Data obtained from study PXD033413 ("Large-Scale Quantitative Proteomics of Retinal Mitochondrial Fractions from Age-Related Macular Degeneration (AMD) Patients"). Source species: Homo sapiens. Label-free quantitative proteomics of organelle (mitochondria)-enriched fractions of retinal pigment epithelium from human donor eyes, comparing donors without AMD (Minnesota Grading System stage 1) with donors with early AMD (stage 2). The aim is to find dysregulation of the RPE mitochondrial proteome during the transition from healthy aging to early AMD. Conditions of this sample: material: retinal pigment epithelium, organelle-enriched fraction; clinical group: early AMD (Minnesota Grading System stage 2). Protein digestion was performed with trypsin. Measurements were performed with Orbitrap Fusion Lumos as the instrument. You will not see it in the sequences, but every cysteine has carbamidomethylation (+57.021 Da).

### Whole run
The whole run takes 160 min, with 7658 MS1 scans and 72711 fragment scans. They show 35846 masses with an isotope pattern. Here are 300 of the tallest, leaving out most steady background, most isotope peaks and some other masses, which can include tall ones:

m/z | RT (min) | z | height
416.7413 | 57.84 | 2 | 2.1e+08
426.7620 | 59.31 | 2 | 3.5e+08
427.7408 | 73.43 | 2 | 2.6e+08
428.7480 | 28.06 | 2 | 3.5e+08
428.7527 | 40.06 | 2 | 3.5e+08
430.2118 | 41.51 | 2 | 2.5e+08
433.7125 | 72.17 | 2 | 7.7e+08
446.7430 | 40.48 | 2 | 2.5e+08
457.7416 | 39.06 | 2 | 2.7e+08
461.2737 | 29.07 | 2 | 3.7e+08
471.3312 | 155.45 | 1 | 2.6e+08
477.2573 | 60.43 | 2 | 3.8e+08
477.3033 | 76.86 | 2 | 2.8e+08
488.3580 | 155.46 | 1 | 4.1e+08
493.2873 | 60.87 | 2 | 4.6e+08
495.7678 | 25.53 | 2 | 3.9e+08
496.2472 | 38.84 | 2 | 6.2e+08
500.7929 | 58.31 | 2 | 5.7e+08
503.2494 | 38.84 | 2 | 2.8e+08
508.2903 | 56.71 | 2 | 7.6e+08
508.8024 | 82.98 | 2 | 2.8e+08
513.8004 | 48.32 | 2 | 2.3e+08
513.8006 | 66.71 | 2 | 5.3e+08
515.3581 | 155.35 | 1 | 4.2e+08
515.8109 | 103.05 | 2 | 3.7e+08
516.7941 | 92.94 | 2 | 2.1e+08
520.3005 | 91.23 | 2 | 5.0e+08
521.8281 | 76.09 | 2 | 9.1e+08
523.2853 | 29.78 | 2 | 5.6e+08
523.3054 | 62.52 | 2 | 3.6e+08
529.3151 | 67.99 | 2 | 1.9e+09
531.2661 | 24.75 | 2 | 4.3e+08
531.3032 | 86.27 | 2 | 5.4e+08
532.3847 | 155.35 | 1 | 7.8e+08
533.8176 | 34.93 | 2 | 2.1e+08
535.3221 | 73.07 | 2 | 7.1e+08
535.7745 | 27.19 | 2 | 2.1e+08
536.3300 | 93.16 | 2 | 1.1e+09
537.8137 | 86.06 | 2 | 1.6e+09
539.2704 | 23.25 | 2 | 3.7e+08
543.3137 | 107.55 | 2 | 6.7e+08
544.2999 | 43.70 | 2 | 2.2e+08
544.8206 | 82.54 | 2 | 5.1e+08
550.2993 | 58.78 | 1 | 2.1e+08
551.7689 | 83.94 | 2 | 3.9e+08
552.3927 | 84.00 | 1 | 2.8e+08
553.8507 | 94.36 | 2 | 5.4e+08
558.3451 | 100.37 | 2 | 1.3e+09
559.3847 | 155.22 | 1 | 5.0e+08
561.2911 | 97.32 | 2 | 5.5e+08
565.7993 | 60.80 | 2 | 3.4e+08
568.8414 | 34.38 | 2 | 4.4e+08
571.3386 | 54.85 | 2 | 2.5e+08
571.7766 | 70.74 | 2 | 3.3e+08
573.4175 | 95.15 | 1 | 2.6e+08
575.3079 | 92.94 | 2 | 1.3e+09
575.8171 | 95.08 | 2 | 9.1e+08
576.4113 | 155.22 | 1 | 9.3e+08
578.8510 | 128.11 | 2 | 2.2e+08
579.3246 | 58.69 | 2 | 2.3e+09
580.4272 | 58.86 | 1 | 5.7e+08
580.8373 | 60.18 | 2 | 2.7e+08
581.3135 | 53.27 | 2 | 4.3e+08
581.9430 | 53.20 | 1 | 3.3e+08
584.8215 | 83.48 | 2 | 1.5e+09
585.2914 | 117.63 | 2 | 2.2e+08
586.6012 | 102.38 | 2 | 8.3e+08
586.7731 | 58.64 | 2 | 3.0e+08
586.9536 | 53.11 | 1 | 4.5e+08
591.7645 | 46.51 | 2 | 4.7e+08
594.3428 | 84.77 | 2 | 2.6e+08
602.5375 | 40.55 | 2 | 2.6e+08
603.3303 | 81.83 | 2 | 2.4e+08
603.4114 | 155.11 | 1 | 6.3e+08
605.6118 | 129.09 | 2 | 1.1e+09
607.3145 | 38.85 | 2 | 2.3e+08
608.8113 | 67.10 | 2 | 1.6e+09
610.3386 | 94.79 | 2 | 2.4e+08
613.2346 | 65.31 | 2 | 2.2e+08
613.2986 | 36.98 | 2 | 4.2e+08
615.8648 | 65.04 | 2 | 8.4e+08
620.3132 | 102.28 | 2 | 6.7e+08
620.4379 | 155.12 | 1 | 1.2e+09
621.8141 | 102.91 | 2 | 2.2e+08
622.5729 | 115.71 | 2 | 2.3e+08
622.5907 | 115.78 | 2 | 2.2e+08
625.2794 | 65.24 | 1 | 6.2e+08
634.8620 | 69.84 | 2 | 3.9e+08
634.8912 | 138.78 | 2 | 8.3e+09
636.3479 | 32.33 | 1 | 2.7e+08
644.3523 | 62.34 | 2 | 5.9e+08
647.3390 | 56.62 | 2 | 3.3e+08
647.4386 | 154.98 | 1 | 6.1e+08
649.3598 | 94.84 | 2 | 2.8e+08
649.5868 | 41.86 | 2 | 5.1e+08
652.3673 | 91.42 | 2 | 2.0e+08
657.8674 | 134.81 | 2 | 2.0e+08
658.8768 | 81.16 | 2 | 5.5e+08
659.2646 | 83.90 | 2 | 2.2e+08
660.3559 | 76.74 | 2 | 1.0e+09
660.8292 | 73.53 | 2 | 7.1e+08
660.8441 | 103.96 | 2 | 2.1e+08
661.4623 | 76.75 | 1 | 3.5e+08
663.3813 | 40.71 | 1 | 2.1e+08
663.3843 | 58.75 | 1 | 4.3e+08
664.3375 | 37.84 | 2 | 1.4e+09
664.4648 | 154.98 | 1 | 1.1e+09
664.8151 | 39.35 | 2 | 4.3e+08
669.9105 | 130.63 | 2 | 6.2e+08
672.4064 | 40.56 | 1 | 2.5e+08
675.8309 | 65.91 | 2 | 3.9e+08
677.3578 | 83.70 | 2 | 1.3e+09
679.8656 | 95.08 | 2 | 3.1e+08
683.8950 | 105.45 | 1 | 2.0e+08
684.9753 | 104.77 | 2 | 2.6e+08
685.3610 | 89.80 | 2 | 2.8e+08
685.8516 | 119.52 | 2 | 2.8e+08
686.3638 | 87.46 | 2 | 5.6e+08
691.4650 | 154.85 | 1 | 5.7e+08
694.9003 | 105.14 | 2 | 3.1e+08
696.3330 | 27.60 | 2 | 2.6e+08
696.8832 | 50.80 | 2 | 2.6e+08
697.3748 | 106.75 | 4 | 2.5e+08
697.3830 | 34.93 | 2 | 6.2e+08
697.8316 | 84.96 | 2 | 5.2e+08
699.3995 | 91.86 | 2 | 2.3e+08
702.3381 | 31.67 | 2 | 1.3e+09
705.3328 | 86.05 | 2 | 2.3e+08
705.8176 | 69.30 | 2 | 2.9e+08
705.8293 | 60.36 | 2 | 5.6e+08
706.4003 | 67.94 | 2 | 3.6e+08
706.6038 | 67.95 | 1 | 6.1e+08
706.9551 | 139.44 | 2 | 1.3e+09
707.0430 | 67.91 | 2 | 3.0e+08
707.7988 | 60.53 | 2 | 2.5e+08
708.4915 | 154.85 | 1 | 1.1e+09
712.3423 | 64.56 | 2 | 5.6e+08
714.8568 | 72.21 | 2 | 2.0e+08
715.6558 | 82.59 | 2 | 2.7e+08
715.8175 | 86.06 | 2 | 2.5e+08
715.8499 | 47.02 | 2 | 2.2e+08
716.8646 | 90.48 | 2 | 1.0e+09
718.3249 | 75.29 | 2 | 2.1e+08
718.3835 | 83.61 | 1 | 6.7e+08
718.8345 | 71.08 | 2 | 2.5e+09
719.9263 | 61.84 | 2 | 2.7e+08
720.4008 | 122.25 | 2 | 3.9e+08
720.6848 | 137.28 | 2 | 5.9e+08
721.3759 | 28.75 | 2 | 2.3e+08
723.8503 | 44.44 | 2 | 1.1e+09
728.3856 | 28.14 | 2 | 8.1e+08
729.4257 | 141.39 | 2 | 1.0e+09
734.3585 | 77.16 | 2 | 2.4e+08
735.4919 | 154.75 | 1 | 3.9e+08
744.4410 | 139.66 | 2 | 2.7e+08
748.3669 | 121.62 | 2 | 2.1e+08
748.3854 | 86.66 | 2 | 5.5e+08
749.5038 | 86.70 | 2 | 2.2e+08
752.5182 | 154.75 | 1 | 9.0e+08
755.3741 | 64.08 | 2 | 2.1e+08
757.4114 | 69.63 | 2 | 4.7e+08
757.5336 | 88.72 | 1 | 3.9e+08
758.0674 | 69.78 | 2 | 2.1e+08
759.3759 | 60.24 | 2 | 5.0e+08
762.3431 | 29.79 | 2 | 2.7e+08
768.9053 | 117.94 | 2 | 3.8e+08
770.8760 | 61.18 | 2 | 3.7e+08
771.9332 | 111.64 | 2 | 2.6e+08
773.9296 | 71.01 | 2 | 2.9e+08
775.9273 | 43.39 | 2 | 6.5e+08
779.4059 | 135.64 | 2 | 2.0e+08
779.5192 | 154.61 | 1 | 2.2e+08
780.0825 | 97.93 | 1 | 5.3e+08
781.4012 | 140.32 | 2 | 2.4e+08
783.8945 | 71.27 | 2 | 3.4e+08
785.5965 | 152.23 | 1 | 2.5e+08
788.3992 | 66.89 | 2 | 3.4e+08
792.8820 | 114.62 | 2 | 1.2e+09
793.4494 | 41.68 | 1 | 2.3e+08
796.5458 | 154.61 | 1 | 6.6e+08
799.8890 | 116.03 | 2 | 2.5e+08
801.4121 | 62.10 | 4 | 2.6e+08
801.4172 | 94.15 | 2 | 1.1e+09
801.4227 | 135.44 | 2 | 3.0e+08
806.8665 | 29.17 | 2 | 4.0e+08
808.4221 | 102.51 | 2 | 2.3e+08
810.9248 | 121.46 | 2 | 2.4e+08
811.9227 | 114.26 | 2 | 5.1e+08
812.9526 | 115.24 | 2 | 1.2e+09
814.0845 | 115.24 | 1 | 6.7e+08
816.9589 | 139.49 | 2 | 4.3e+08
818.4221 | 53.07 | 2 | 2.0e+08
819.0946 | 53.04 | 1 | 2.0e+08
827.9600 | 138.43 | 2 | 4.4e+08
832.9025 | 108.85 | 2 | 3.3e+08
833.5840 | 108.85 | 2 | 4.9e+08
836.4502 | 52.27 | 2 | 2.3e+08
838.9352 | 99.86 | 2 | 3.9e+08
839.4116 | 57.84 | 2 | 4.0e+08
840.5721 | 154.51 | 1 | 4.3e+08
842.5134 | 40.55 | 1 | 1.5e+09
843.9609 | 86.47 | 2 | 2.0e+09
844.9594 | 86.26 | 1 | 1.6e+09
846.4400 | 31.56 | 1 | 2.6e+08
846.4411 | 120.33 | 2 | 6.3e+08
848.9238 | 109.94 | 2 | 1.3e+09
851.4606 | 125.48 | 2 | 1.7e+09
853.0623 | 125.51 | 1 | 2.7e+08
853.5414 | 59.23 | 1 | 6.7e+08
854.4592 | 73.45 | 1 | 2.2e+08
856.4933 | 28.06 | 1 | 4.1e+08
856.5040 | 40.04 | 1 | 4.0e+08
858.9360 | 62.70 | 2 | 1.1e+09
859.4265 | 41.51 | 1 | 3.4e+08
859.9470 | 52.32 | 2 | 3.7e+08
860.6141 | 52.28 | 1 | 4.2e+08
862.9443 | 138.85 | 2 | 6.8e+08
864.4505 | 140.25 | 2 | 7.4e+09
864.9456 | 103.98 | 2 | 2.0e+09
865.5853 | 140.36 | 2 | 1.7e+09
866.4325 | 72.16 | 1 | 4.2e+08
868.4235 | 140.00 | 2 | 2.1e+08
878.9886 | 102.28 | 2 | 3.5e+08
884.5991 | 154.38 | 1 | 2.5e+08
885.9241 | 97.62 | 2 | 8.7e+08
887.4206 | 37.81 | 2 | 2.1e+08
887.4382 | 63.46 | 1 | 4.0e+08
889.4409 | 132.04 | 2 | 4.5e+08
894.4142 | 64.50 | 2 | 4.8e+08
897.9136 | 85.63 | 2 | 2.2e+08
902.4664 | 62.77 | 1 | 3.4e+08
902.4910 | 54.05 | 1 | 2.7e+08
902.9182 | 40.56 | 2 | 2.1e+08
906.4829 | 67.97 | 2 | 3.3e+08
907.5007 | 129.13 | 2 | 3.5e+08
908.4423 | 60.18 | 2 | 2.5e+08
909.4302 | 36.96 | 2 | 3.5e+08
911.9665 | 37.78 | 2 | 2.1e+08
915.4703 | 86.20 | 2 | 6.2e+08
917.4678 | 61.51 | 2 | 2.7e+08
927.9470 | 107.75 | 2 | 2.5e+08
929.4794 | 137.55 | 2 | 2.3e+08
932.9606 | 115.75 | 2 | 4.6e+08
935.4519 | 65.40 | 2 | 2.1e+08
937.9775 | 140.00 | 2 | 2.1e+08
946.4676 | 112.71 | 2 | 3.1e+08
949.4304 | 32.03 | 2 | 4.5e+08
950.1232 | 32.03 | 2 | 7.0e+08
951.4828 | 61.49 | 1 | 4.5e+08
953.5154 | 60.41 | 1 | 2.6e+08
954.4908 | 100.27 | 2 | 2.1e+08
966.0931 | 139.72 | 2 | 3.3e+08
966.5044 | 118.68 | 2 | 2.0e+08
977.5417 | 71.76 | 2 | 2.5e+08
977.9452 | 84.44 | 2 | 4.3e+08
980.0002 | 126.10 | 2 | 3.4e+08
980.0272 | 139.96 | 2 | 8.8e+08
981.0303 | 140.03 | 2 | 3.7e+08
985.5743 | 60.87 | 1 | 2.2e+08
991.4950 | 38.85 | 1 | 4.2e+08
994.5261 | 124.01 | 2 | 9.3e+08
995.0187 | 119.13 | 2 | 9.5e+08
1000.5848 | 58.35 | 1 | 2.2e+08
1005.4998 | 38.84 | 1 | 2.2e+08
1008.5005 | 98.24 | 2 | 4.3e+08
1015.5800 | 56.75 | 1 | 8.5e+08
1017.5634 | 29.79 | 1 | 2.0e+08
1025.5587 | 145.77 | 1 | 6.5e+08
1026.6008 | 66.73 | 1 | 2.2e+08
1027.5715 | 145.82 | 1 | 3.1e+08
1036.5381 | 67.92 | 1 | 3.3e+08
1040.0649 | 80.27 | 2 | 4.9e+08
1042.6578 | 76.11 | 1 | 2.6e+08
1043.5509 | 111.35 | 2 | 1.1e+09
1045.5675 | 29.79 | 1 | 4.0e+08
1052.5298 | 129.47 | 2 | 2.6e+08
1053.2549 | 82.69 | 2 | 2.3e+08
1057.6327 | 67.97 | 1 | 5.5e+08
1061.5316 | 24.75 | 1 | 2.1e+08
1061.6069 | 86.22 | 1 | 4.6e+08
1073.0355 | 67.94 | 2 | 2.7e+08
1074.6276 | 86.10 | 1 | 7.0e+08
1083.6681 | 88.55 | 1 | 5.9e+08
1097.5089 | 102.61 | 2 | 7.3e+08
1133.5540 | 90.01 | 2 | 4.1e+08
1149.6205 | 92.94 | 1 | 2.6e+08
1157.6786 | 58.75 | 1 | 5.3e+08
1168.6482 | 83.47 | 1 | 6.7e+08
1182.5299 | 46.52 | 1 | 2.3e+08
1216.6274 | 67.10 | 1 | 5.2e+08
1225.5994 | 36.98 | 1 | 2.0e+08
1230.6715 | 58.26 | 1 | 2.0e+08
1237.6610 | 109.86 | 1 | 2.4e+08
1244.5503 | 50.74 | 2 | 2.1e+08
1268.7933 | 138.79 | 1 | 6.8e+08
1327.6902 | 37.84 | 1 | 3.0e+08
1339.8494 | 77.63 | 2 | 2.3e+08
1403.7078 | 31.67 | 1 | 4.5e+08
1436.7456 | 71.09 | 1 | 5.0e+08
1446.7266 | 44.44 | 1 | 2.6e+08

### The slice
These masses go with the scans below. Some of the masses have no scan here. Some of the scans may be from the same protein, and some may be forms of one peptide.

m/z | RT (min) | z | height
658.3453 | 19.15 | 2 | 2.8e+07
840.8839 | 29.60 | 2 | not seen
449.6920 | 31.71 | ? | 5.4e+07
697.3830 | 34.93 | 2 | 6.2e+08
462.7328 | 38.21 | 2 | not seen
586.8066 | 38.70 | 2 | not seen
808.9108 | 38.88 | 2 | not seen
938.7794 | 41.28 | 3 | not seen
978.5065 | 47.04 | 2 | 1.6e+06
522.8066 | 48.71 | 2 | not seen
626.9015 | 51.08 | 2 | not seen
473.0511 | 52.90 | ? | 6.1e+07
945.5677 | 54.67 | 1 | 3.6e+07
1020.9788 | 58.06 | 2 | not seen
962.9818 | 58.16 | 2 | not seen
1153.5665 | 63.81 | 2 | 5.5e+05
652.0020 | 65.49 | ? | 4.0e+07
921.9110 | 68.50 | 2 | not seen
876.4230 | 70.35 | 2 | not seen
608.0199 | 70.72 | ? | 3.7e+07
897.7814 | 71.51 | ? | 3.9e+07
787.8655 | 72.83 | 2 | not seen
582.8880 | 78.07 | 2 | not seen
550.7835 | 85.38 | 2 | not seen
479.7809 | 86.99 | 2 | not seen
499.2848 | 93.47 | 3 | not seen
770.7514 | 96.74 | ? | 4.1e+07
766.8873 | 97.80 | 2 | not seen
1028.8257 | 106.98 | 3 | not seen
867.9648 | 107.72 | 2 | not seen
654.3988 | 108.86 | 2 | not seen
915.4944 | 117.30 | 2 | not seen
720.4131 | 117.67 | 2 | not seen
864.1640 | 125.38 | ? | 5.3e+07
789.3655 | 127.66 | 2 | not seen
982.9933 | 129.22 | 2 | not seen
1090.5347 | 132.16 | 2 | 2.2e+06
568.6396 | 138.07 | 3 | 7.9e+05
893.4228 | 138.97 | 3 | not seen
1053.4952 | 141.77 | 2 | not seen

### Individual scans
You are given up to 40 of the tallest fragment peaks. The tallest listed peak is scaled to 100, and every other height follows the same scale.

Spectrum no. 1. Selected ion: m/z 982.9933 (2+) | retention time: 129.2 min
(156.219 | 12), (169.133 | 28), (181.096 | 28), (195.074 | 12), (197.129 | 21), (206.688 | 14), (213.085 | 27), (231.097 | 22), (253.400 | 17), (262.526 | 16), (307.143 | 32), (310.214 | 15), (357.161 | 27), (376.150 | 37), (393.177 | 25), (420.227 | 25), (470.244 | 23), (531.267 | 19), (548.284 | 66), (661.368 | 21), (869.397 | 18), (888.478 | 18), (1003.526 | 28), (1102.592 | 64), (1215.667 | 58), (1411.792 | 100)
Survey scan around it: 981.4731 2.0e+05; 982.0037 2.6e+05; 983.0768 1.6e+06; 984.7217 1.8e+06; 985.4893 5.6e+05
First choice: ETYCPVIVDNLIQLCK, firm
Ion assignments:
169.133 PV-CO internal
197.129 PV internal
213.085 b2-H2O
231.097 b2
307.143 y2
310.214 PVI internal
357.161 CPV internal
376.150 b3-H2O
420.227 y3
470.244 CPVI internal
548.284 y4
661.368 y5
1003.526 y8
1102.592 y9
1215.667 y10
1411.792 y12

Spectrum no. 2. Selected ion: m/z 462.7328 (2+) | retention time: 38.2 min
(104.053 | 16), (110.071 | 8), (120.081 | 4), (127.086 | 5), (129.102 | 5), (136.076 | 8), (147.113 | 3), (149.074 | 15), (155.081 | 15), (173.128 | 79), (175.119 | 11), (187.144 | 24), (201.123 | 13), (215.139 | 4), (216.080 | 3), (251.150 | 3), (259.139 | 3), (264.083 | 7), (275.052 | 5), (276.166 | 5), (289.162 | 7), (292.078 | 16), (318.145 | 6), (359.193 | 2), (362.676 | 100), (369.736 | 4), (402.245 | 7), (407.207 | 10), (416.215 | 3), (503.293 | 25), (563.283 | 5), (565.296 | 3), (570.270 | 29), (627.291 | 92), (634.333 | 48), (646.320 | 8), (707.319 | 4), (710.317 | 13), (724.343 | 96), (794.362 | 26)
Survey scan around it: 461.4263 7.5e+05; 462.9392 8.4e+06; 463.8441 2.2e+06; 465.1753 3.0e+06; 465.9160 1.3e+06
First choice: SLPGYMTR, firm
Ion assignments:
104.053 imm. M
127.086 PG-CO internal
136.076 imm. Y
155.081 PG internal
173.128 a2
175.119 y1
201.123 b2
259.139 y2-NH3
276.166 y2
318.145 PGY internal
362.676 y6++
407.207 y3
570.270 y4
627.291 y5
707.319 y6-NH3
724.343 y6

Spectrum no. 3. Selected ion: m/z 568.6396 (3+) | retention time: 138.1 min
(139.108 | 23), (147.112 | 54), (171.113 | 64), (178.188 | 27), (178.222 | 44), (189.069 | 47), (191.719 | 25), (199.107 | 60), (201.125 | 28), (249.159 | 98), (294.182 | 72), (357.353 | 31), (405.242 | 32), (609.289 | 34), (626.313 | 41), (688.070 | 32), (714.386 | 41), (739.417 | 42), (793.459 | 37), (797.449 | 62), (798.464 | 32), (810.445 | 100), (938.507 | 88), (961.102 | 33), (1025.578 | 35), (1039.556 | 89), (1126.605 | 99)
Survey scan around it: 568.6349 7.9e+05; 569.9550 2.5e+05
First choice: LYGMITDLFIDKFK, good
Ion assignments:
147.112 y1
249.159 a2
294.182 y2
405.242 y3-NH3
714.386 y12++
797.449 y6
1025.578 y8
1126.605 y9

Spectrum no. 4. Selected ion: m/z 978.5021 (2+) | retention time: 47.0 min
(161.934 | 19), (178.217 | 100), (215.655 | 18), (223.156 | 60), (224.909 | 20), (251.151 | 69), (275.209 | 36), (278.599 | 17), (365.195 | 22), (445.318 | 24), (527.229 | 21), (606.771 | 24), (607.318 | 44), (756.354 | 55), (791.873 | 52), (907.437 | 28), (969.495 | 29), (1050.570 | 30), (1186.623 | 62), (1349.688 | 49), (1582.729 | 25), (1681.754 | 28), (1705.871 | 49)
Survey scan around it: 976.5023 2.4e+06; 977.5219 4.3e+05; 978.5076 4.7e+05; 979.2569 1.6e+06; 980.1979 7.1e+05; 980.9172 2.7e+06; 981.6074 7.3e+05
First choice: HLNLEYHSSMIADAVKK, firm
Ion assignments:
223.156 a2
251.151 b2
275.209 y2
365.195 b3
445.318 y4
606.771 b10++
607.318 b5
756.354 b13++
791.873 b14++
907.437 b7
969.495 precursor-H2O++
1186.623 y11
1349.688 y12
1582.729 b14
1705.871 y15

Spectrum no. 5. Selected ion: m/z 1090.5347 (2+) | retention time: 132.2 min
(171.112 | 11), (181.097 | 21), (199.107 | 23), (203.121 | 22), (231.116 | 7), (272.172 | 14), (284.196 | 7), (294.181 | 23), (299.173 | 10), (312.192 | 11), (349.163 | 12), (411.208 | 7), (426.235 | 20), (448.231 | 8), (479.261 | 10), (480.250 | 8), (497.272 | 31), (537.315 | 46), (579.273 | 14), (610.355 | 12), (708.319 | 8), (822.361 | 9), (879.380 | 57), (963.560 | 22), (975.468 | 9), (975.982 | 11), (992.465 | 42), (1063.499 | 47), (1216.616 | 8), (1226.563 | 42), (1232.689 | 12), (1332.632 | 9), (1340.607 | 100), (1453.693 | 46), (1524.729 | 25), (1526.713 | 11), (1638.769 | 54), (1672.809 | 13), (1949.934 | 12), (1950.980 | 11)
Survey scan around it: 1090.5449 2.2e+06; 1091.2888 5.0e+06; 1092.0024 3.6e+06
First choice: MVPTINAINYALGNEMVCR[+14.0157], good
Ion assignments:
171.112 LG internal
181.097 PT-H2O internal
199.107 PT internal
203.121 a2
231.116 b2
294.181 PTI-H2O internal
299.173 INA internal
312.192 PTI internal
349.163 y2
411.208 b4-H2O
426.235 PTIN internal
448.231 y3
497.272 PTINA internal
579.273 y4
610.355 PTINAI internal
708.319 y5
822.361 y6
879.380 y7
992.465 y8
1063.499 y9
1226.563 y10
1340.607 y11
1453.693 y12
1524.729 y13
1638.769 y14

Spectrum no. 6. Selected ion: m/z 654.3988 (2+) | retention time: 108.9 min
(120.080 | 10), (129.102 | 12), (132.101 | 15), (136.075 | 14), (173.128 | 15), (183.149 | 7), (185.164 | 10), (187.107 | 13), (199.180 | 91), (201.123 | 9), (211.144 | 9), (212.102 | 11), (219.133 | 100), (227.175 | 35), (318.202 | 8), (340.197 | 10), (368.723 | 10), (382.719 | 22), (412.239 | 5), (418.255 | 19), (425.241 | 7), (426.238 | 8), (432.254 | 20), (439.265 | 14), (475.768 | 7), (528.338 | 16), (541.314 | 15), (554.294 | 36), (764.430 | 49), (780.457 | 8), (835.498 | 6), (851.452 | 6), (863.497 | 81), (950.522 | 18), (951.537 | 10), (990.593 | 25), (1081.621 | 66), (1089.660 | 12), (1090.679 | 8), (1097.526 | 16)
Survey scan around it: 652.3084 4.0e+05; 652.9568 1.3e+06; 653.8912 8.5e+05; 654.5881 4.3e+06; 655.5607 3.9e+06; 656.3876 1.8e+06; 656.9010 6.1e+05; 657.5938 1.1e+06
First choice: ILPNKVDPLVSL, firm
Ion assignments:
132.101 y1
183.149 LP-CO internal
187.107 VS internal
199.180 a2
201.123 y2-H2O
211.144 LP internal
212.102 PN internal
219.133 y2
227.175 b2
318.202 y3
340.197 PNK internal
425.241 VDPL internal
439.265 PNKV internal
528.338 y5
541.314 y10++
554.294 PNKVD internal
780.457 b7
990.593 b9
1081.621 y10
1089.660 b10

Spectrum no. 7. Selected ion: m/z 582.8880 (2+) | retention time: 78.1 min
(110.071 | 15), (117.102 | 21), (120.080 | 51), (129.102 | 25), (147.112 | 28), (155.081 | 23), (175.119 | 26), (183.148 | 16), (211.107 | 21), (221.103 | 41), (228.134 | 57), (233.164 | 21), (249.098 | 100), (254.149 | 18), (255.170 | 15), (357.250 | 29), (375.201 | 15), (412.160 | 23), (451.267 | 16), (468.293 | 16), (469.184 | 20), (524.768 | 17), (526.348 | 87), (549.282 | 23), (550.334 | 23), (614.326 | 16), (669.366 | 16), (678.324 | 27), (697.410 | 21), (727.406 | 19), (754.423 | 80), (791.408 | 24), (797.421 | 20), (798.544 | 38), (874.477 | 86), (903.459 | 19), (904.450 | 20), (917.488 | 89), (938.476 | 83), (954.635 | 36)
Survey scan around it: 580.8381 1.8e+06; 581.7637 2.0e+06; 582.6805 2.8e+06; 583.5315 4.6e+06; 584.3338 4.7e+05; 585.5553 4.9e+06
First choice: LPGVSLLKPLK, firm
Ion assignments:
129.102 y1-H2O
147.112 y1
183.148 a2
357.250 y3
526.348 y10++
798.544 y7
954.635 y9

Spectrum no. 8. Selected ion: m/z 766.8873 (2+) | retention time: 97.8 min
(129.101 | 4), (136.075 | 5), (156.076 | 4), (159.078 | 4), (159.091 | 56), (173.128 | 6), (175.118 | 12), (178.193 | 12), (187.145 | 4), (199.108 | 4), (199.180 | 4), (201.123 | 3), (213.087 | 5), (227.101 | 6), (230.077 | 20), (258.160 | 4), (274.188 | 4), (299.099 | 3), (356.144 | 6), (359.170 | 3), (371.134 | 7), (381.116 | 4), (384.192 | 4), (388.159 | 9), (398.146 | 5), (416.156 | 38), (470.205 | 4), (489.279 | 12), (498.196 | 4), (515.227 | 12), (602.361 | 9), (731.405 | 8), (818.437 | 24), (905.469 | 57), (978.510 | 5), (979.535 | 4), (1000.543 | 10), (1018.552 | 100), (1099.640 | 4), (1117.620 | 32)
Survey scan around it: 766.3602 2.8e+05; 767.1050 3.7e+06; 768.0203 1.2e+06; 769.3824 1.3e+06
First choice: DNWVLSSEISQVR, firm
Ion assignments:
159.091 imm. W
173.128 LS-CO internal
175.118 y1
201.123 LS internal
230.077 b2
274.188 y2
388.159 a3
398.146 b3-H2O
416.156 b3
489.279 y4
498.196 b4-NH3
515.227 b4
602.361 y5
731.405 y6
818.437 y7
905.469 y8
1000.543 y9-H2O
1018.552 y9
1117.620 y10

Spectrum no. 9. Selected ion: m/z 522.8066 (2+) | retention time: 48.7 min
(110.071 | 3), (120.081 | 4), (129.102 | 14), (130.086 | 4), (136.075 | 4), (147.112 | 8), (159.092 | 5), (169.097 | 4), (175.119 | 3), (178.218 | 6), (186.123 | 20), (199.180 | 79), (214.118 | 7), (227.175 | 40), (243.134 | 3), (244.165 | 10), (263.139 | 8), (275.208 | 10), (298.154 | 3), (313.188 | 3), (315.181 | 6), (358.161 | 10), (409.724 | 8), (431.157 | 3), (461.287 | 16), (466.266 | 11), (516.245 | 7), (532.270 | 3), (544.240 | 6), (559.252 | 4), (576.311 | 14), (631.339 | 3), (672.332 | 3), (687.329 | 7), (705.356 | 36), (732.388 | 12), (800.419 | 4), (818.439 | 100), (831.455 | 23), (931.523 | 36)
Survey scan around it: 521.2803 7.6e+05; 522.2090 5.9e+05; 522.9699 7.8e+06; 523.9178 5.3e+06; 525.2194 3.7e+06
First choice: ILIEDWKK, firm
Ion assignments:
129.102 y1-H2O
130.086 y1-NH3
147.112 y1
159.092 imm. W
199.180 a2
227.175 b2
243.134 IE internal
275.208 y2
315.181 WK internal
358.161 IED internal
409.724 y6++
431.157 EDW internal
461.287 y3
466.266 y7++
544.240 IEDW internal
559.252 EDWK internal
576.311 y4
705.356 y5
818.439 y6
931.523 y7

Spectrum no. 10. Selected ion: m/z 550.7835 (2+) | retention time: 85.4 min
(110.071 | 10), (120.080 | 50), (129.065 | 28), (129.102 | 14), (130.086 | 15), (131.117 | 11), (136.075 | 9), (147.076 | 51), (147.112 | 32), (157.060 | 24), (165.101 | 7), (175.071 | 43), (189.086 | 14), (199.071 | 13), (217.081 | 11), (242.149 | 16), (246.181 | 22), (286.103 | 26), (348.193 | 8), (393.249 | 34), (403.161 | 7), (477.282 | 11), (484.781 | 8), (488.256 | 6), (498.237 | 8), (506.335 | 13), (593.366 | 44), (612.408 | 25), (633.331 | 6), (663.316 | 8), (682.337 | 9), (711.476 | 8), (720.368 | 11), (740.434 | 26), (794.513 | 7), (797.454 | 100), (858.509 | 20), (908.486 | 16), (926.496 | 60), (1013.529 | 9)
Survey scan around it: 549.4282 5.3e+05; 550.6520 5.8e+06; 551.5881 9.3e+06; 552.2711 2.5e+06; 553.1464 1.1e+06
First choice: SSEGFSLFVK, firm
Ion assignments:
120.080 imm. F
129.102 y1-H2O
130.086 y1-NH3
147.076 a2
147.112 y1
157.060 b2-H2O
175.071 b2
189.086 SE-CO internal
199.071 SE-H2O internal
217.081 SE internal
246.181 y2
286.103 b3-H2O
348.193 FSL internal
393.249 y3
506.335 y4
593.366 y5
740.434 y6
797.454 y7
908.486 y8-H2O
926.496 y8
1013.529 y9

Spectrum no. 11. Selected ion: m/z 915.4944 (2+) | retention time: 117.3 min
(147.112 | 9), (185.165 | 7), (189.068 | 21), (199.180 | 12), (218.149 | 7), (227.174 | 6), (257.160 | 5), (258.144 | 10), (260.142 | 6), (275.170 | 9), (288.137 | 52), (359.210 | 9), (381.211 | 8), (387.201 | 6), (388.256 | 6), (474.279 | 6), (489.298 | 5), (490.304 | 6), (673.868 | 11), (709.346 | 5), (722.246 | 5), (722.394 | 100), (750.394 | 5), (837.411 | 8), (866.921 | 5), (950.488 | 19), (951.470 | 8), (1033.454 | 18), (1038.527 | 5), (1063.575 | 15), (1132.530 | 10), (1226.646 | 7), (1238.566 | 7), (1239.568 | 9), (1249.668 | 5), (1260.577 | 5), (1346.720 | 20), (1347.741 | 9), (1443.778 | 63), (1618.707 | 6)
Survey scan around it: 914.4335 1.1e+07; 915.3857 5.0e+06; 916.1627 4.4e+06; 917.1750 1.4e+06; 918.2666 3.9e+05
First choice: MGVVPPGTQVEQLLYAK, firm
Ion assignments:
147.112 y1
189.068 b2
199.180 LL-CO internal
218.149 y2
227.174 LL internal
260.142 a3
288.137 b3
359.210 a4
381.211 y3
387.201 b4
673.868 y12++
722.394 y13++
1249.668 y11
1346.720 y12
1443.778 y13

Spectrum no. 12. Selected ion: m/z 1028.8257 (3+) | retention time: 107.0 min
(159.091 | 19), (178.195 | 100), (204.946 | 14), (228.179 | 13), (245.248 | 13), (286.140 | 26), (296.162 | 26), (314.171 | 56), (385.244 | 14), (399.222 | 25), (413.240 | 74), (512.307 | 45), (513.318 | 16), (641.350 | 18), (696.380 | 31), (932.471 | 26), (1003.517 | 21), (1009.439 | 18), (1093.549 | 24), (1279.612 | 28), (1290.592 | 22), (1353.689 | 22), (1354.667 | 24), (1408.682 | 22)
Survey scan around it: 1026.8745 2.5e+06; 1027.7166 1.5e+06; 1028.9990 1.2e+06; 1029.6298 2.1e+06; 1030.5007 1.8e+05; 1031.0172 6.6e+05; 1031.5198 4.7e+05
First choice: GDLIILDHDTGEQVMNSGWAN[+0.9840]GINERTK, tentative or GDLIILDHDTGEQVMNSGWANGIN[+0.9840]ERTK, speculative
Ion assignments (top candidate):
159.091 imm. W
286.140 b3
399.222 b4
512.307 b5
932.471 y8
1003.517 y9
1093.549 b10
1279.612 b12

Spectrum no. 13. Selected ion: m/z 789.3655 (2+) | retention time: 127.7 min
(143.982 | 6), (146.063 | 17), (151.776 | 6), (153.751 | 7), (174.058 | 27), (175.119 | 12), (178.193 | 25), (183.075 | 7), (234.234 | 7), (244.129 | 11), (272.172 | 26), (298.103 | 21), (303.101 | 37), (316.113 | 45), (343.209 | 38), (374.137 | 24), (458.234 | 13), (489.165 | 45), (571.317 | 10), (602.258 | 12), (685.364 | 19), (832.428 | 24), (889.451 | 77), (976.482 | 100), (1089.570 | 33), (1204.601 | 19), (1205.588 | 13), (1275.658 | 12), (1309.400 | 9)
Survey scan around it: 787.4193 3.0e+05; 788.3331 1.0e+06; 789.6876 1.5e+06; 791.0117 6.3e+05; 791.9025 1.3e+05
First choice: [+42.0106]-MEADLSGFNIDAPR, firm
Ion assignments:
146.063 a1
174.058 b1
175.119 y1
272.172 y2
298.103 EAD-H2O internal
303.101 b2
316.113 EAD internal
343.209 y3
374.137 b3
458.234 y4
489.165 b4
571.317 y5
685.364 y6
832.428 y7
889.451 y8
976.482 y9
1089.570 y10
1204.601 y11

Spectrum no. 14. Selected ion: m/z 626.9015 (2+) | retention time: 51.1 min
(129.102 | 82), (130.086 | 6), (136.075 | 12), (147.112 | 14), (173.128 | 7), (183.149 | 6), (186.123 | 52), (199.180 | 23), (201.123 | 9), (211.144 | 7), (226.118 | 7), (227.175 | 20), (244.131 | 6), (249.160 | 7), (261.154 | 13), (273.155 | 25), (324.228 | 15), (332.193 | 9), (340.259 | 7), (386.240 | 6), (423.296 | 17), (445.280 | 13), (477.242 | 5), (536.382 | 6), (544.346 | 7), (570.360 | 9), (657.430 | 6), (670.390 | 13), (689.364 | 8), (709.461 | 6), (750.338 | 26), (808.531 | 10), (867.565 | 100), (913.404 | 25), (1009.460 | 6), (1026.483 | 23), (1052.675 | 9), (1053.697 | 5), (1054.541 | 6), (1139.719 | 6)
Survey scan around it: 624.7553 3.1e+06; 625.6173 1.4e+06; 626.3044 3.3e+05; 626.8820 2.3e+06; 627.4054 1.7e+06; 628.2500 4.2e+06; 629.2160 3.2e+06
First choice: ISGKPILVLANK, firm
Ion assignments:
129.102 y1-H2O
130.086 y1-NH3
147.112 y1
173.128 a2
201.123 b2
244.131 y2-NH3
261.154 y2
273.155 SGK internal
324.228 PIL internal
332.193 y3
386.240 b4
423.296 PILV internal
445.280 y4
536.382 PILVL internal
544.346 y5
570.360 y11++
657.430 y6
709.461 b7
808.531 b8
867.565 y8
1052.675 y10
1139.719 y11

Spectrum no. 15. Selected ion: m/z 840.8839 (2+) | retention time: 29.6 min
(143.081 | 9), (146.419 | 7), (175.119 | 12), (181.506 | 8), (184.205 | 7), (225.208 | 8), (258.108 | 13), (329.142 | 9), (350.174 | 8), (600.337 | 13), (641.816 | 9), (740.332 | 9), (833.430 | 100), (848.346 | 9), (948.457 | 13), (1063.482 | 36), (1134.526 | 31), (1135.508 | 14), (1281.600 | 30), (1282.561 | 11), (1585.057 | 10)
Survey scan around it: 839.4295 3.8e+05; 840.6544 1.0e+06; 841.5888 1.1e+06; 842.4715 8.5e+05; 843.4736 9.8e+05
First choice: AAAGEFADDPCSSVKR, good
Ion assignments:
143.081 b2
175.119 y1
258.108 AGE internal
833.430 y7
848.346 b9
948.457 y8
1063.482 y9
1134.526 y10
1281.600 y11

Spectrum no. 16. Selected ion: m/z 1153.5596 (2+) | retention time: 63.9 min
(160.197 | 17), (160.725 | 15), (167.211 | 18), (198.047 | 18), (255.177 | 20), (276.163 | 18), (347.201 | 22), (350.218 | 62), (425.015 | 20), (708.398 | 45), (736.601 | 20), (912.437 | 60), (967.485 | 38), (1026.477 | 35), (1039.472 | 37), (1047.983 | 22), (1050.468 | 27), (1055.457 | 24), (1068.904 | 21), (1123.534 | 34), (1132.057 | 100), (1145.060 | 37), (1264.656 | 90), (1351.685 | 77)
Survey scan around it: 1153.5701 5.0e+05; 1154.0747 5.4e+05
First choice: LVHSGSGCRSPSLGSDLTFATR via the M+1 peak, good
Ion assignments:
276.163 y2
347.201 y3
350.218 b3
708.398 y6
967.485 y9
1264.656 y12
1351.685 y13

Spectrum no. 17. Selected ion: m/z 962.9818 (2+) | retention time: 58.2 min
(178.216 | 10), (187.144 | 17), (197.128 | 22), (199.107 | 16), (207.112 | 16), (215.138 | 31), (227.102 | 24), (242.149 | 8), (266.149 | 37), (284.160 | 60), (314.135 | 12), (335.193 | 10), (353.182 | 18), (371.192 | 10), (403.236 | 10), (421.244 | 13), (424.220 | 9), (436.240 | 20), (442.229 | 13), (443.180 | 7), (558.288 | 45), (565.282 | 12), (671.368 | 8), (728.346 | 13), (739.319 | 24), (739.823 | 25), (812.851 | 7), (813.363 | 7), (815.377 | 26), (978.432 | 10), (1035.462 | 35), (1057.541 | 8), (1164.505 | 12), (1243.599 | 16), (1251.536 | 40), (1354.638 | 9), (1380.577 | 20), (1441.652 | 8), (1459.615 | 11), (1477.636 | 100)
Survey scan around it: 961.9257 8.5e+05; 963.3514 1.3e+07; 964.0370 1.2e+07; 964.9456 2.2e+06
First choice: ELQALQGEGEAQLPEGQK, tentative
Ion assignments:
215.138 a2
353.182 b3-H2O
371.192 b3
424.220 b4-H2O
442.229 b4
558.288 y5
671.368 y6
Looks chimeric with: ITSFPESEGYSYETSTK [z=2] - y3 335.193, y4 436.240, y5 565.282, y6 728.346, y7 815.377, y9 1035.462, y10 1164.505, y11 1251.536, y12 1380.577, y13 1477.636

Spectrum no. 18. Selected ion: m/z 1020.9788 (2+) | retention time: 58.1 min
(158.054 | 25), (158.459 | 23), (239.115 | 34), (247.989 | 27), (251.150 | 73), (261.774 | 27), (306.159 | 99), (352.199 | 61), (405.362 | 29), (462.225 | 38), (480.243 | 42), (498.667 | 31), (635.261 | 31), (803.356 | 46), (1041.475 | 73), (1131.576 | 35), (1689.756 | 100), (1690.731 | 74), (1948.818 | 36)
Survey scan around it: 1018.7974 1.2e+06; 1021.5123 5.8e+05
First choice: IHTPMEYKGELASYDMR, good
Ion assignments:
239.115 HT internal
251.150 b2
306.159 y2
352.199 b3
1041.475 y9
1689.756 y14

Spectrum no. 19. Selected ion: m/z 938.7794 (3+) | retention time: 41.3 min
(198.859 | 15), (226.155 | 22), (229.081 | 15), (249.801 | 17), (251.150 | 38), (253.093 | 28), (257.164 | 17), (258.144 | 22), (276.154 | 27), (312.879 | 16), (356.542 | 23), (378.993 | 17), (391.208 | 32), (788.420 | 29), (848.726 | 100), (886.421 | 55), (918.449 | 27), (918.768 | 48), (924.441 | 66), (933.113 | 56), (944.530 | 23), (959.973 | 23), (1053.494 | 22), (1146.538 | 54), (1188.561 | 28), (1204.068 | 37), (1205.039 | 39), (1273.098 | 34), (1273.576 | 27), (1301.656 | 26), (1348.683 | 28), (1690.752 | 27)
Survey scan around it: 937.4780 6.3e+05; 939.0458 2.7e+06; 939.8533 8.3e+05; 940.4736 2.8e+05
First choice: RLHDGESTVQGN[+0.9840]SMLEDRPTSNLEK, tentative or RLHDGESTVQGNSMLEDRPTSNLEK via the M+1 peak, speculative or RLHDGESTVQ[+0.9840]GNSMLEDRPTSNLEK, speculative
Either deamidation, or the instrument picked a heavier isotope.
Ion assignments (top candidate):
258.144 y2-H2O
276.154 y2
788.420 y7
933.113 precursor-NH3+++
944.530 y8
959.973 y17++
1053.494 b19-H2O++
1205.039 b22-NH3++
1273.098 y23++
1301.656 y11

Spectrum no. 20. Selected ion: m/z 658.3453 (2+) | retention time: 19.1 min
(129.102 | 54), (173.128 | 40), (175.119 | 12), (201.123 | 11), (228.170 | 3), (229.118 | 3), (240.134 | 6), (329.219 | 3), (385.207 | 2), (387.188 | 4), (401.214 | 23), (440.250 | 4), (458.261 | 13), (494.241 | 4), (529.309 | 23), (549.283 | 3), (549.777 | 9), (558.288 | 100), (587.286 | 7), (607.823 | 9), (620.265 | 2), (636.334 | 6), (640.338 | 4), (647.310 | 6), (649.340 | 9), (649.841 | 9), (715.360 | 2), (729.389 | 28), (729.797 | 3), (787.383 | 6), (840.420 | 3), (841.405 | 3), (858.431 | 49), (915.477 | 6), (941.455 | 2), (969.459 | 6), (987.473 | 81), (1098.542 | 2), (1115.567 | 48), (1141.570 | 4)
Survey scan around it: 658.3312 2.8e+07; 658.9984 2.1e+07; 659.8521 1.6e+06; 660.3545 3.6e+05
First choice: TVKEEAEKPER, firm
Ion assignments:
173.128 a2
175.119 y1
201.123 b2
228.170 VK internal
329.219 b3
387.188 KEE internal
401.214 y3
440.250 b4-H2O
458.261 b4
494.241 y8++
529.309 y4
549.283 y9-H2O++
549.777 y9-NH3++
558.288 y9++
607.823 y10++
649.340 precursor-H2O++
649.841 precursor-H2O++ M+1
729.389 y6
787.383 b7
840.420 y7-H2O
841.405 y7-NH3
858.431 y7
915.477 b8
969.459 y8-H2O
987.473 y8
1098.542 y9-NH3
1115.567 y9
1141.570 b10

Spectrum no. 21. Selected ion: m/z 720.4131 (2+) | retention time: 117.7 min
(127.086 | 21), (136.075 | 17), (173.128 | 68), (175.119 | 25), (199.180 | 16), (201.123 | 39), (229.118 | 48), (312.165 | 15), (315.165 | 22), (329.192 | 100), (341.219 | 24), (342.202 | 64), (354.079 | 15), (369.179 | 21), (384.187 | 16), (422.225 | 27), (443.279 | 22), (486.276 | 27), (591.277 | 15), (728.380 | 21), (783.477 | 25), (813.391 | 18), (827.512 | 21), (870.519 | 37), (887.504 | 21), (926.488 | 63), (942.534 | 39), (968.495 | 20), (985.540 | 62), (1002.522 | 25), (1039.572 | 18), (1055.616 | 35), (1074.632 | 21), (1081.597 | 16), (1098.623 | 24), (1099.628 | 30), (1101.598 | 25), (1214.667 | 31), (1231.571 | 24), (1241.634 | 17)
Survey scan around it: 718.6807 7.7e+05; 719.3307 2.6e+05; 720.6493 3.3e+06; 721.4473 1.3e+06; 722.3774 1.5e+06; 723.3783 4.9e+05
First choice: IDILDSALLR[+0.9840]PGR, good
Ion assignments:
175.119 y1
201.123 a2
229.118 b2
312.165 y3-NH3
329.192 y3
342.202 b3
486.276 y4
728.380 b7
783.477 y7
870.519 y8
985.540 y9
1081.597 y10-NH3
1098.623 y10
1099.628 y10 M+1

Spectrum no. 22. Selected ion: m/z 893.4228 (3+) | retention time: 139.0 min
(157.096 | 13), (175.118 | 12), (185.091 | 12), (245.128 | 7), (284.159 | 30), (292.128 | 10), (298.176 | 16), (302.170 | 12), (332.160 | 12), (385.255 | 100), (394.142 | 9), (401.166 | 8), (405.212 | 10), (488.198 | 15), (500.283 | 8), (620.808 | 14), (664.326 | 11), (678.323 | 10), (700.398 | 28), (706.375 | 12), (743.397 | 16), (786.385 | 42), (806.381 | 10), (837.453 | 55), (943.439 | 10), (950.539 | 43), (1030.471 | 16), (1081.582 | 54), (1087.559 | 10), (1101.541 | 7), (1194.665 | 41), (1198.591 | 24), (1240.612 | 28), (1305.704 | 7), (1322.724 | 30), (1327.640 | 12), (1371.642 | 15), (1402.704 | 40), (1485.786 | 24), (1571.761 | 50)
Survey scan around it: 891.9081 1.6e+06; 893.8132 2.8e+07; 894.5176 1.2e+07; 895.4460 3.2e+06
First choice: SPSTDIFDMIPFSPISHQSSMPTR, good
Ion assignments:
157.096 a2
175.118 y1
185.091 b2
298.176 SPI internal
332.160 PFS internal
394.142 FDM internal
401.166 PSTD internal
488.198 b5
620.808 y11++
664.326 y12++
678.323 y6
786.385 y14++
806.381 y7
943.439 y8
1030.471 y9
1240.612 y11
1327.640 y12
1571.761 y14
Looks chimeric with: STIYQLMLHSLDPLR [z=2] - b3 302.170, y3 385.255, y4 500.283, y6 700.398, b6 706.375, y7 837.453, y8 950.539, y9 1081.582, b9 1087.559, y10 1194.665, y11 1322.724, b12 1402.704, y12 1485.786

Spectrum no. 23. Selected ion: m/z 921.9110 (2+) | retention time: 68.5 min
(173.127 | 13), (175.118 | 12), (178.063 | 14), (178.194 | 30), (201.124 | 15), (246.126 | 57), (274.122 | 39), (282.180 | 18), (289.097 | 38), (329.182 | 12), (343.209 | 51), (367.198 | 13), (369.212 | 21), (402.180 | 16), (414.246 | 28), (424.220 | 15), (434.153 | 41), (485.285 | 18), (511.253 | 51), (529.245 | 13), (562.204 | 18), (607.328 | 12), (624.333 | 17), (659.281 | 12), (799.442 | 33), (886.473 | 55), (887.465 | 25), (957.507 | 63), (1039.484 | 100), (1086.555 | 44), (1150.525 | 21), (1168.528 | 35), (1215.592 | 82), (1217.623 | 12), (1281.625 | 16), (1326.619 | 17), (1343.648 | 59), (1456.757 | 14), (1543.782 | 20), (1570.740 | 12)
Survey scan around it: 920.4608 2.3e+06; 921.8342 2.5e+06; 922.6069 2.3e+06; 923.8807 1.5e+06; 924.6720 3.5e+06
First choice: CLCQIEPCSAISGYGK, firm
Ion assignments:
246.126 a2
274.122 b2
329.182 AISG internal
367.198 y3
402.180 LCQ internal
424.220 y4
434.153 b3
511.253 y5
529.245 PCSAI internal
562.204 b4
624.333 y6
1039.484 y10
1150.525 y11-H2O
1168.528 y11
1281.625 y12

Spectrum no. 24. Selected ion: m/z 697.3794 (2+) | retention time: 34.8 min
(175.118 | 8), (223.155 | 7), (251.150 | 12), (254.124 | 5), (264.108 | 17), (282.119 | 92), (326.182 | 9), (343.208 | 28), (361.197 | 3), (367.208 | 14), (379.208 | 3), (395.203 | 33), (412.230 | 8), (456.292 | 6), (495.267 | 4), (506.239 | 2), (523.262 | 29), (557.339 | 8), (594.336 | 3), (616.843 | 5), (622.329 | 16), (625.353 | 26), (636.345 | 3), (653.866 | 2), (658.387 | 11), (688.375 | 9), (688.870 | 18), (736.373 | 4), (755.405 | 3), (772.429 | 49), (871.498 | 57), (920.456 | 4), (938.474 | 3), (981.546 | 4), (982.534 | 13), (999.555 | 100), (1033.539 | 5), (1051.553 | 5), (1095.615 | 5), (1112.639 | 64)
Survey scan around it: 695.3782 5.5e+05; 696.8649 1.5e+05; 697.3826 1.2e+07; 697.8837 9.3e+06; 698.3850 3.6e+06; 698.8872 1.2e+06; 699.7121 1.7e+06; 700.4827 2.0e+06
First choice: SGHLQVNTTLPAR, firm
Ion assignments:
175.118 y1
223.155 HL-CO internal
251.150 HL internal
254.124 a3
264.108 b3-H2O
282.119 b3
326.182 y3-NH3
343.208 y3
367.208 a4
379.208 HLQ internal
395.203 b4
456.292 y4
495.267 a5
506.239 b5-NH3
523.262 b5
557.339 y5
594.336 a6
616.843 y11-NH3++
622.329 b6
625.353 y11++
653.866 y12++
658.387 y6
688.375 precursor-H2O++
688.870 precursor-NH3++
736.373 b7
755.405 y7-NH3
772.429 y7
871.498 y8
920.456 b9-H2O
938.474 b9
981.546 y9-H2O
982.534 y9-NH3
999.555 y9
1033.539 b10-H2O
1051.553 b10
1095.615 y10-NH3
1112.639 y10

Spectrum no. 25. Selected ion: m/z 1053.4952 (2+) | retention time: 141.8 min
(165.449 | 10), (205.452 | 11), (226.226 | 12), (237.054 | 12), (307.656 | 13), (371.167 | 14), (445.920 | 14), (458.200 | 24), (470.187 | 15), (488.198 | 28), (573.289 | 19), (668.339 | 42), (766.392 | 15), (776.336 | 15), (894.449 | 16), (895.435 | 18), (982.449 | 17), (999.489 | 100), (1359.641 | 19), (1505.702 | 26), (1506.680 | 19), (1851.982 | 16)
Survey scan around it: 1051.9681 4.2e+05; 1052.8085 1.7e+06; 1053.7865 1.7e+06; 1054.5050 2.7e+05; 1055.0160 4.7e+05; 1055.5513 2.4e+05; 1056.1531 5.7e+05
Against scan 22, the neutral mass is about 572.27 Da lighter. Shared peaks include that scan's b5. Moved by the same mass: that scan's y8 to 371.167 (y3 here), y9 to 458.200 (y4 here), y11 to 668.339 (y6 here), y14 to 999.489 (y9 here).
First choice: SPSTDIFDMIPFSPISHQS, good
Ion assignments:
371.167 y3
458.200 y4
470.187 b5-H2O
488.198 b5
668.339 y6
999.489 y9
1505.702 y13

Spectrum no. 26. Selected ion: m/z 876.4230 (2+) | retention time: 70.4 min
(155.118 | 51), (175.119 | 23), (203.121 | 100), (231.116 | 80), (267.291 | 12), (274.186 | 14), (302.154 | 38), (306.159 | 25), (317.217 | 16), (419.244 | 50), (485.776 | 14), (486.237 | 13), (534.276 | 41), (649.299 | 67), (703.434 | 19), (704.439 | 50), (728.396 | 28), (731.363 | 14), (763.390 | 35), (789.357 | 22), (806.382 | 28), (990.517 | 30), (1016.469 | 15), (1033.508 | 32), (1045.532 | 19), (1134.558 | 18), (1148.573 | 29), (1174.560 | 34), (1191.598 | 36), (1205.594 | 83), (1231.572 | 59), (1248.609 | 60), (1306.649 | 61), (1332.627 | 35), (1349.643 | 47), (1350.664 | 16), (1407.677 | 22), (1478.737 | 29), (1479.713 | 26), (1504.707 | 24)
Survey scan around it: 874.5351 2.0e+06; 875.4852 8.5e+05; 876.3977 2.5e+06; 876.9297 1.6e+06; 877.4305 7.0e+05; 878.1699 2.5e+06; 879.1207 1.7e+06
First choice: VMATTGGTNLR[+0.9840]DDIMR, good
Ion assignments:
175.119 y1
203.121 a2
231.116 b2
302.154 b3
306.159 y2
419.244 y3
486.237 b5-H2O
534.276 y4
649.299 y5
806.382 y6
1033.508 y8
1134.558 y9
1174.560 y10-NH3
1231.572 y11-NH3
1248.609 y11
1332.627 y12-NH3
1349.643 y12
1504.707 y14-NH3

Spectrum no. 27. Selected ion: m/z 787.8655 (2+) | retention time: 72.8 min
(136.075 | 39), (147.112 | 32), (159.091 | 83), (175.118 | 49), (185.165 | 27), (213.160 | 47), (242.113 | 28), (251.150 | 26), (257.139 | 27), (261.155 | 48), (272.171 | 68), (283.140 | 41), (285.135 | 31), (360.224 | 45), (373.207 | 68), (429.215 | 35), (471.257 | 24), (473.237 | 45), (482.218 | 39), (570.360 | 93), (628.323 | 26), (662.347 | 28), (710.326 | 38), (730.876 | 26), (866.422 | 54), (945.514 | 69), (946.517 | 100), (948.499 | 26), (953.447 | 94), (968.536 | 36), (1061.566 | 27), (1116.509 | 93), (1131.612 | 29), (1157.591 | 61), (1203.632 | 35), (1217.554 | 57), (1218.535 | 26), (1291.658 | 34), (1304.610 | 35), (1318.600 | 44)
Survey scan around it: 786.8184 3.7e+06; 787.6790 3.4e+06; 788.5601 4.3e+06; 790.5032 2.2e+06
First choice: AGQTTYSGVIDCFR, firm
Ion assignments:
136.075 imm. Y
175.118 y1
482.218 y3
710.326 y5
866.422 y7
953.447 y8
1116.509 y9
1217.554 y10
1318.600 y11

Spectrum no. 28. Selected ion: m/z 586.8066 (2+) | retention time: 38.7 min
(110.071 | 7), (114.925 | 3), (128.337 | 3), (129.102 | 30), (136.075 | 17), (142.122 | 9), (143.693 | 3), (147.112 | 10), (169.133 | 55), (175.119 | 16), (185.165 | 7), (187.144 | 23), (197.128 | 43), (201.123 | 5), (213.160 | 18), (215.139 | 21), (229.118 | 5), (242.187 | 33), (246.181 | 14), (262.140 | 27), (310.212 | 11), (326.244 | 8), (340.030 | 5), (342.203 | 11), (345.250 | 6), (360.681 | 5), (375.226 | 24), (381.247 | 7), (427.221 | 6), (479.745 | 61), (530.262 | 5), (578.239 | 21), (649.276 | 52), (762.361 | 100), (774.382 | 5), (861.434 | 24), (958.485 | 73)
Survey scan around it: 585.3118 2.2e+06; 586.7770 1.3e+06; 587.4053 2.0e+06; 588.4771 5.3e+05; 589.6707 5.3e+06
First choice: ITPVLACQDR, firm
Ion assignments:
175.119 y1
185.165 VL-CO internal
187.144 a2
197.128 b2-H2O
213.160 VL internal
215.139 b2
310.212 PVL internal
479.745 y8++
530.262 y9++
578.239 y4
649.276 y5
762.361 y6
861.434 y7
958.485 y8

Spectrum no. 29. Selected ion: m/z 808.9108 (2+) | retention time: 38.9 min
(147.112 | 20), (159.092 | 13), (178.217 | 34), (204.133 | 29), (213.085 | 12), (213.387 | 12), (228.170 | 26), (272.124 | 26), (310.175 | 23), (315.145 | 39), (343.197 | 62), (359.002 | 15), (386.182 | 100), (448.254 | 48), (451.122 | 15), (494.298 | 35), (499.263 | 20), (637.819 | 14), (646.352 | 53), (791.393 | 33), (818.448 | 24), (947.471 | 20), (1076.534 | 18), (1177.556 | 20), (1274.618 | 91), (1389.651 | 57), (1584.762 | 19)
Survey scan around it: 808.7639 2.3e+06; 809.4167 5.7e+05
First choice: VKDPTEEATPTPFGK, firm
Ion assignments:
147.112 y1
204.133 y2
213.085 DP internal
228.170 b2
343.197 b3
448.254 y4
637.819 y12++
646.352 y6
818.448 y8
947.471 y9
1076.534 y10
1177.556 y11
1274.618 y12
1389.651 y13

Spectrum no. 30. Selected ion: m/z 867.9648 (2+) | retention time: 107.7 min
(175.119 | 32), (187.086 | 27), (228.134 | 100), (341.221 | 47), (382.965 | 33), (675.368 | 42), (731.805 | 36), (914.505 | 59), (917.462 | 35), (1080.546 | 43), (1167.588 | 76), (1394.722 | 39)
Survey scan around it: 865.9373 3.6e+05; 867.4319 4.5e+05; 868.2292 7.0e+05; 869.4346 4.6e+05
First choice: INLNISYEINEVSVK, good
Ion assignments:
228.134 b2
341.221 b3
675.368 y6
1080.546 y9
1167.588 y10
1394.722 y12

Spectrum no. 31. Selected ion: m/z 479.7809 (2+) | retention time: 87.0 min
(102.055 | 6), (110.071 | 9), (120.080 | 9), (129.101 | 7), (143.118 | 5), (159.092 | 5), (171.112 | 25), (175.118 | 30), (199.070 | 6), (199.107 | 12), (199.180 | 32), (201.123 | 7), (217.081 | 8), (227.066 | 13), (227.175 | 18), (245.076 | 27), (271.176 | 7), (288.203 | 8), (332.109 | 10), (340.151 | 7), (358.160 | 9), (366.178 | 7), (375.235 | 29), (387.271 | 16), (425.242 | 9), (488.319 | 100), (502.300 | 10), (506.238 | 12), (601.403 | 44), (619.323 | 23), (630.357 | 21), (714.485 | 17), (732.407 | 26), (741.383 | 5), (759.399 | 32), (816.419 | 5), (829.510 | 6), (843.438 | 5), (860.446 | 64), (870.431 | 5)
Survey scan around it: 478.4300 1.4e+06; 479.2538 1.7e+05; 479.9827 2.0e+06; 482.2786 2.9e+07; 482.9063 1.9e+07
First choice: EDLILSLR, firm
Ion assignments:
102.055 a1
175.118 y1
199.180 LI-CO internal
201.123 LS internal
217.081 a2
227.066 b2-H2O
227.175 LI internal
245.076 b2
271.176 y2-NH3
288.203 y2
340.151 b3-H2O
358.160 b3
375.235 y3
488.319 y4
601.403 y5
714.485 y6
829.510 y7

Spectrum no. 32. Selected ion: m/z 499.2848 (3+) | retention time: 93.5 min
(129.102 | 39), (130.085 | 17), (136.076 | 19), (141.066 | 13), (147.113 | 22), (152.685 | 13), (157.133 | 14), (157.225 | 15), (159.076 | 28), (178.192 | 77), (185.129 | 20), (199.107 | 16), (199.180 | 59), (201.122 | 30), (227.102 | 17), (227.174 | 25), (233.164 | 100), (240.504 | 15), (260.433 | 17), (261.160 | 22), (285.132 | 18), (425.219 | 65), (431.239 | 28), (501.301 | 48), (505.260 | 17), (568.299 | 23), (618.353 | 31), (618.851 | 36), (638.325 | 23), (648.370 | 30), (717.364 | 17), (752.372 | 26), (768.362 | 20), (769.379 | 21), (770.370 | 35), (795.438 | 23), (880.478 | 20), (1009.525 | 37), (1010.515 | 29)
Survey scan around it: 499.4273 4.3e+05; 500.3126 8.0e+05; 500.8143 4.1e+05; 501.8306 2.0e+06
First choice: FLLLENVVHHFK, firm
Ion assignments:
129.102 y1-H2O
130.085 y1-NH3
147.113 y1
233.164 a2
261.160 b2
431.239 y3
505.260 y8++
568.299 y4
618.353 y10++
618.851 y10++ M+1
880.478 y7
1009.525 y8

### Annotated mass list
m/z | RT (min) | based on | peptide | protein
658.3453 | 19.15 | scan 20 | TVKEEAEKPER | PRKCSH
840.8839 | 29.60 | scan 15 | AAAGEFADDPCSSVKR | CTNNA1
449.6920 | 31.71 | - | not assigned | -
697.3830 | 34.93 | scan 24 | SGHLQVNTTLPAR | RGR
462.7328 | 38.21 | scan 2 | SLPGYMTR | IDH3B
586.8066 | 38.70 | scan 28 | ITPVLACQDR | BBS7
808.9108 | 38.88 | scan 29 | VKDPTEEATPTPFGK | RAB3GAP2
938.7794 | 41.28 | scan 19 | RLHDGESTVQGN[+0.9840]SMLEDRPTSNLEK (uncertain) | MYO7A
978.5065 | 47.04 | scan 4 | HLNLEYHSSMIADAVKK | IDH3B
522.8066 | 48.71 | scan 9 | ILIEDWKK | PRKCSH
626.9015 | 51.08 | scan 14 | ISGKPILVLANK | ARL13B
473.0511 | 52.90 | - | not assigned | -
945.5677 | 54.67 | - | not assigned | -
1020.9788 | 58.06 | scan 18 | IHTPMEYKGELASYDMR | IDH3B
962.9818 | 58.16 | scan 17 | ELQALQGEGEAQLPEGQK (uncertain) | MYO7A, if the peptide is right
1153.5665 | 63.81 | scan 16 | LVHSGSGCRSPSLGSDLTFATR via the M+1 peak | SNTB2
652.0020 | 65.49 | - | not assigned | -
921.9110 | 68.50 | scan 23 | CLCQIEPCSAISGYGK | ARL13B
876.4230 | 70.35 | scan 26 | VMATTGGTNLR[+0.9840]DDIMR | DDX6
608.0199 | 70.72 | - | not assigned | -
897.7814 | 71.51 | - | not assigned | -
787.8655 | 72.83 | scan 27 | AGQTTYSGVIDCFR | SLC25A13 (or a close relative)
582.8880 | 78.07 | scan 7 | LPGVSLLKPLK | UGCG
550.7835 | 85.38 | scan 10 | SSEGFSLFVK | MYO7A
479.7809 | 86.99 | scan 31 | EDLILSLR | MMS19
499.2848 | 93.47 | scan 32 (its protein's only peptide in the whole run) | FLLLENVVHHFK | IP6K1 (rests on one peptide)
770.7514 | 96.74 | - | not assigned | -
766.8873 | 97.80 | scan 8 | DNWVLSSEISQVR | ACOT11
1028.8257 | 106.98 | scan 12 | GDLIILDHDTGEQVMNSGWAN[+0.9840]GINERTK (uncertain) | MYO7A
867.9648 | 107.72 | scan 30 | INLNISYEINEVSVK | BBS7
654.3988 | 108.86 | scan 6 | ILPNKVDPLVSL | PSMC5
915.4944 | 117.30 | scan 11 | MGVVPPGTQVEQLLYAK | SFXN2
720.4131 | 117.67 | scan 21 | IDILDSALLR[+0.9840]PGR | PSMC5
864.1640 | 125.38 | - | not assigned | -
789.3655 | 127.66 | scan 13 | [+42.0106]-MEADLSGFNIDAPR | SFXN2
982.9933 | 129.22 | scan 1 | ETYCPVIVDNLIQLCK | MRPL37
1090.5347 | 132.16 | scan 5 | MVPTINAINYALGNEMVCR[+14.0157] | RGR
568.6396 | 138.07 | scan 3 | LYGMITDLFIDKFK | BBS7
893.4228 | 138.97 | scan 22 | SPSTDIFDMIPFSPISHQSSMPTR | GULP1
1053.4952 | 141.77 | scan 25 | SPSTDIFDMIPFSPISHQS | GULP1

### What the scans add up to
- Scans 2, 4 and 18: 3 peptides of Isocitrate dehydrogenase [NAD] subunit beta, mitochondrial (IDH3B, O43837). These scans cover residues 115-131, 147-154 and 335-351 of its 385 residues.
- Scans 3, 28 and 30: 3 peptides of BBSome complex member BBS7 (BBS7, Q8IWZ6). These scans cover residues 161-170, 589-603 and 670-683 of its 715 residues.
- Scans 5 and 24: 2 peptides of RPE-retinal G protein-coupled receptor (RGR, P47804). These scans cover residues 206-218 and 256-274 of its 291 residues.
- Scans 6 and 21: 2 peptides of 26S proteasome regulatory subunit 8 (PSMC5, P62195). These scans cover residues 126-137 and 298-310 of its 406 residues.
- Scans 9 and 20: 2 peptides of Glucosidase 2 subunit beta (PRKCSH, P14314). These scans cover residues 143-150 and 178-188 of its 528 residues.
- Scans 10, 12 and 19: 3 peptides of Unconventional myosin-VIIa (MYO7A, Q13402). These scans cover residues 1129-1153, 1630-1657 and 1939-1948 of its 2215 residues. Scan 17 may belong here too.
- Scans 11 and 13: 2 peptides of Sideroflexin-2 (SFXN2, Q96NB2). These scans cover residues 1-14 and 55-71 of its 322 residues.
- Scans 14 and 23: 2 peptides of ADP-ribosylation factor-like protein 13B (ARL13B, Q3SXY8). These scans cover residues 120-131 and 158-173 of its 428 residues.
- Scans 22 and 25: 2 peptides of PTB domain-containing engulfment adapter protein 1 (GULP1, Q9UBP9). These scans cover residues 211-234 of its 304 residues.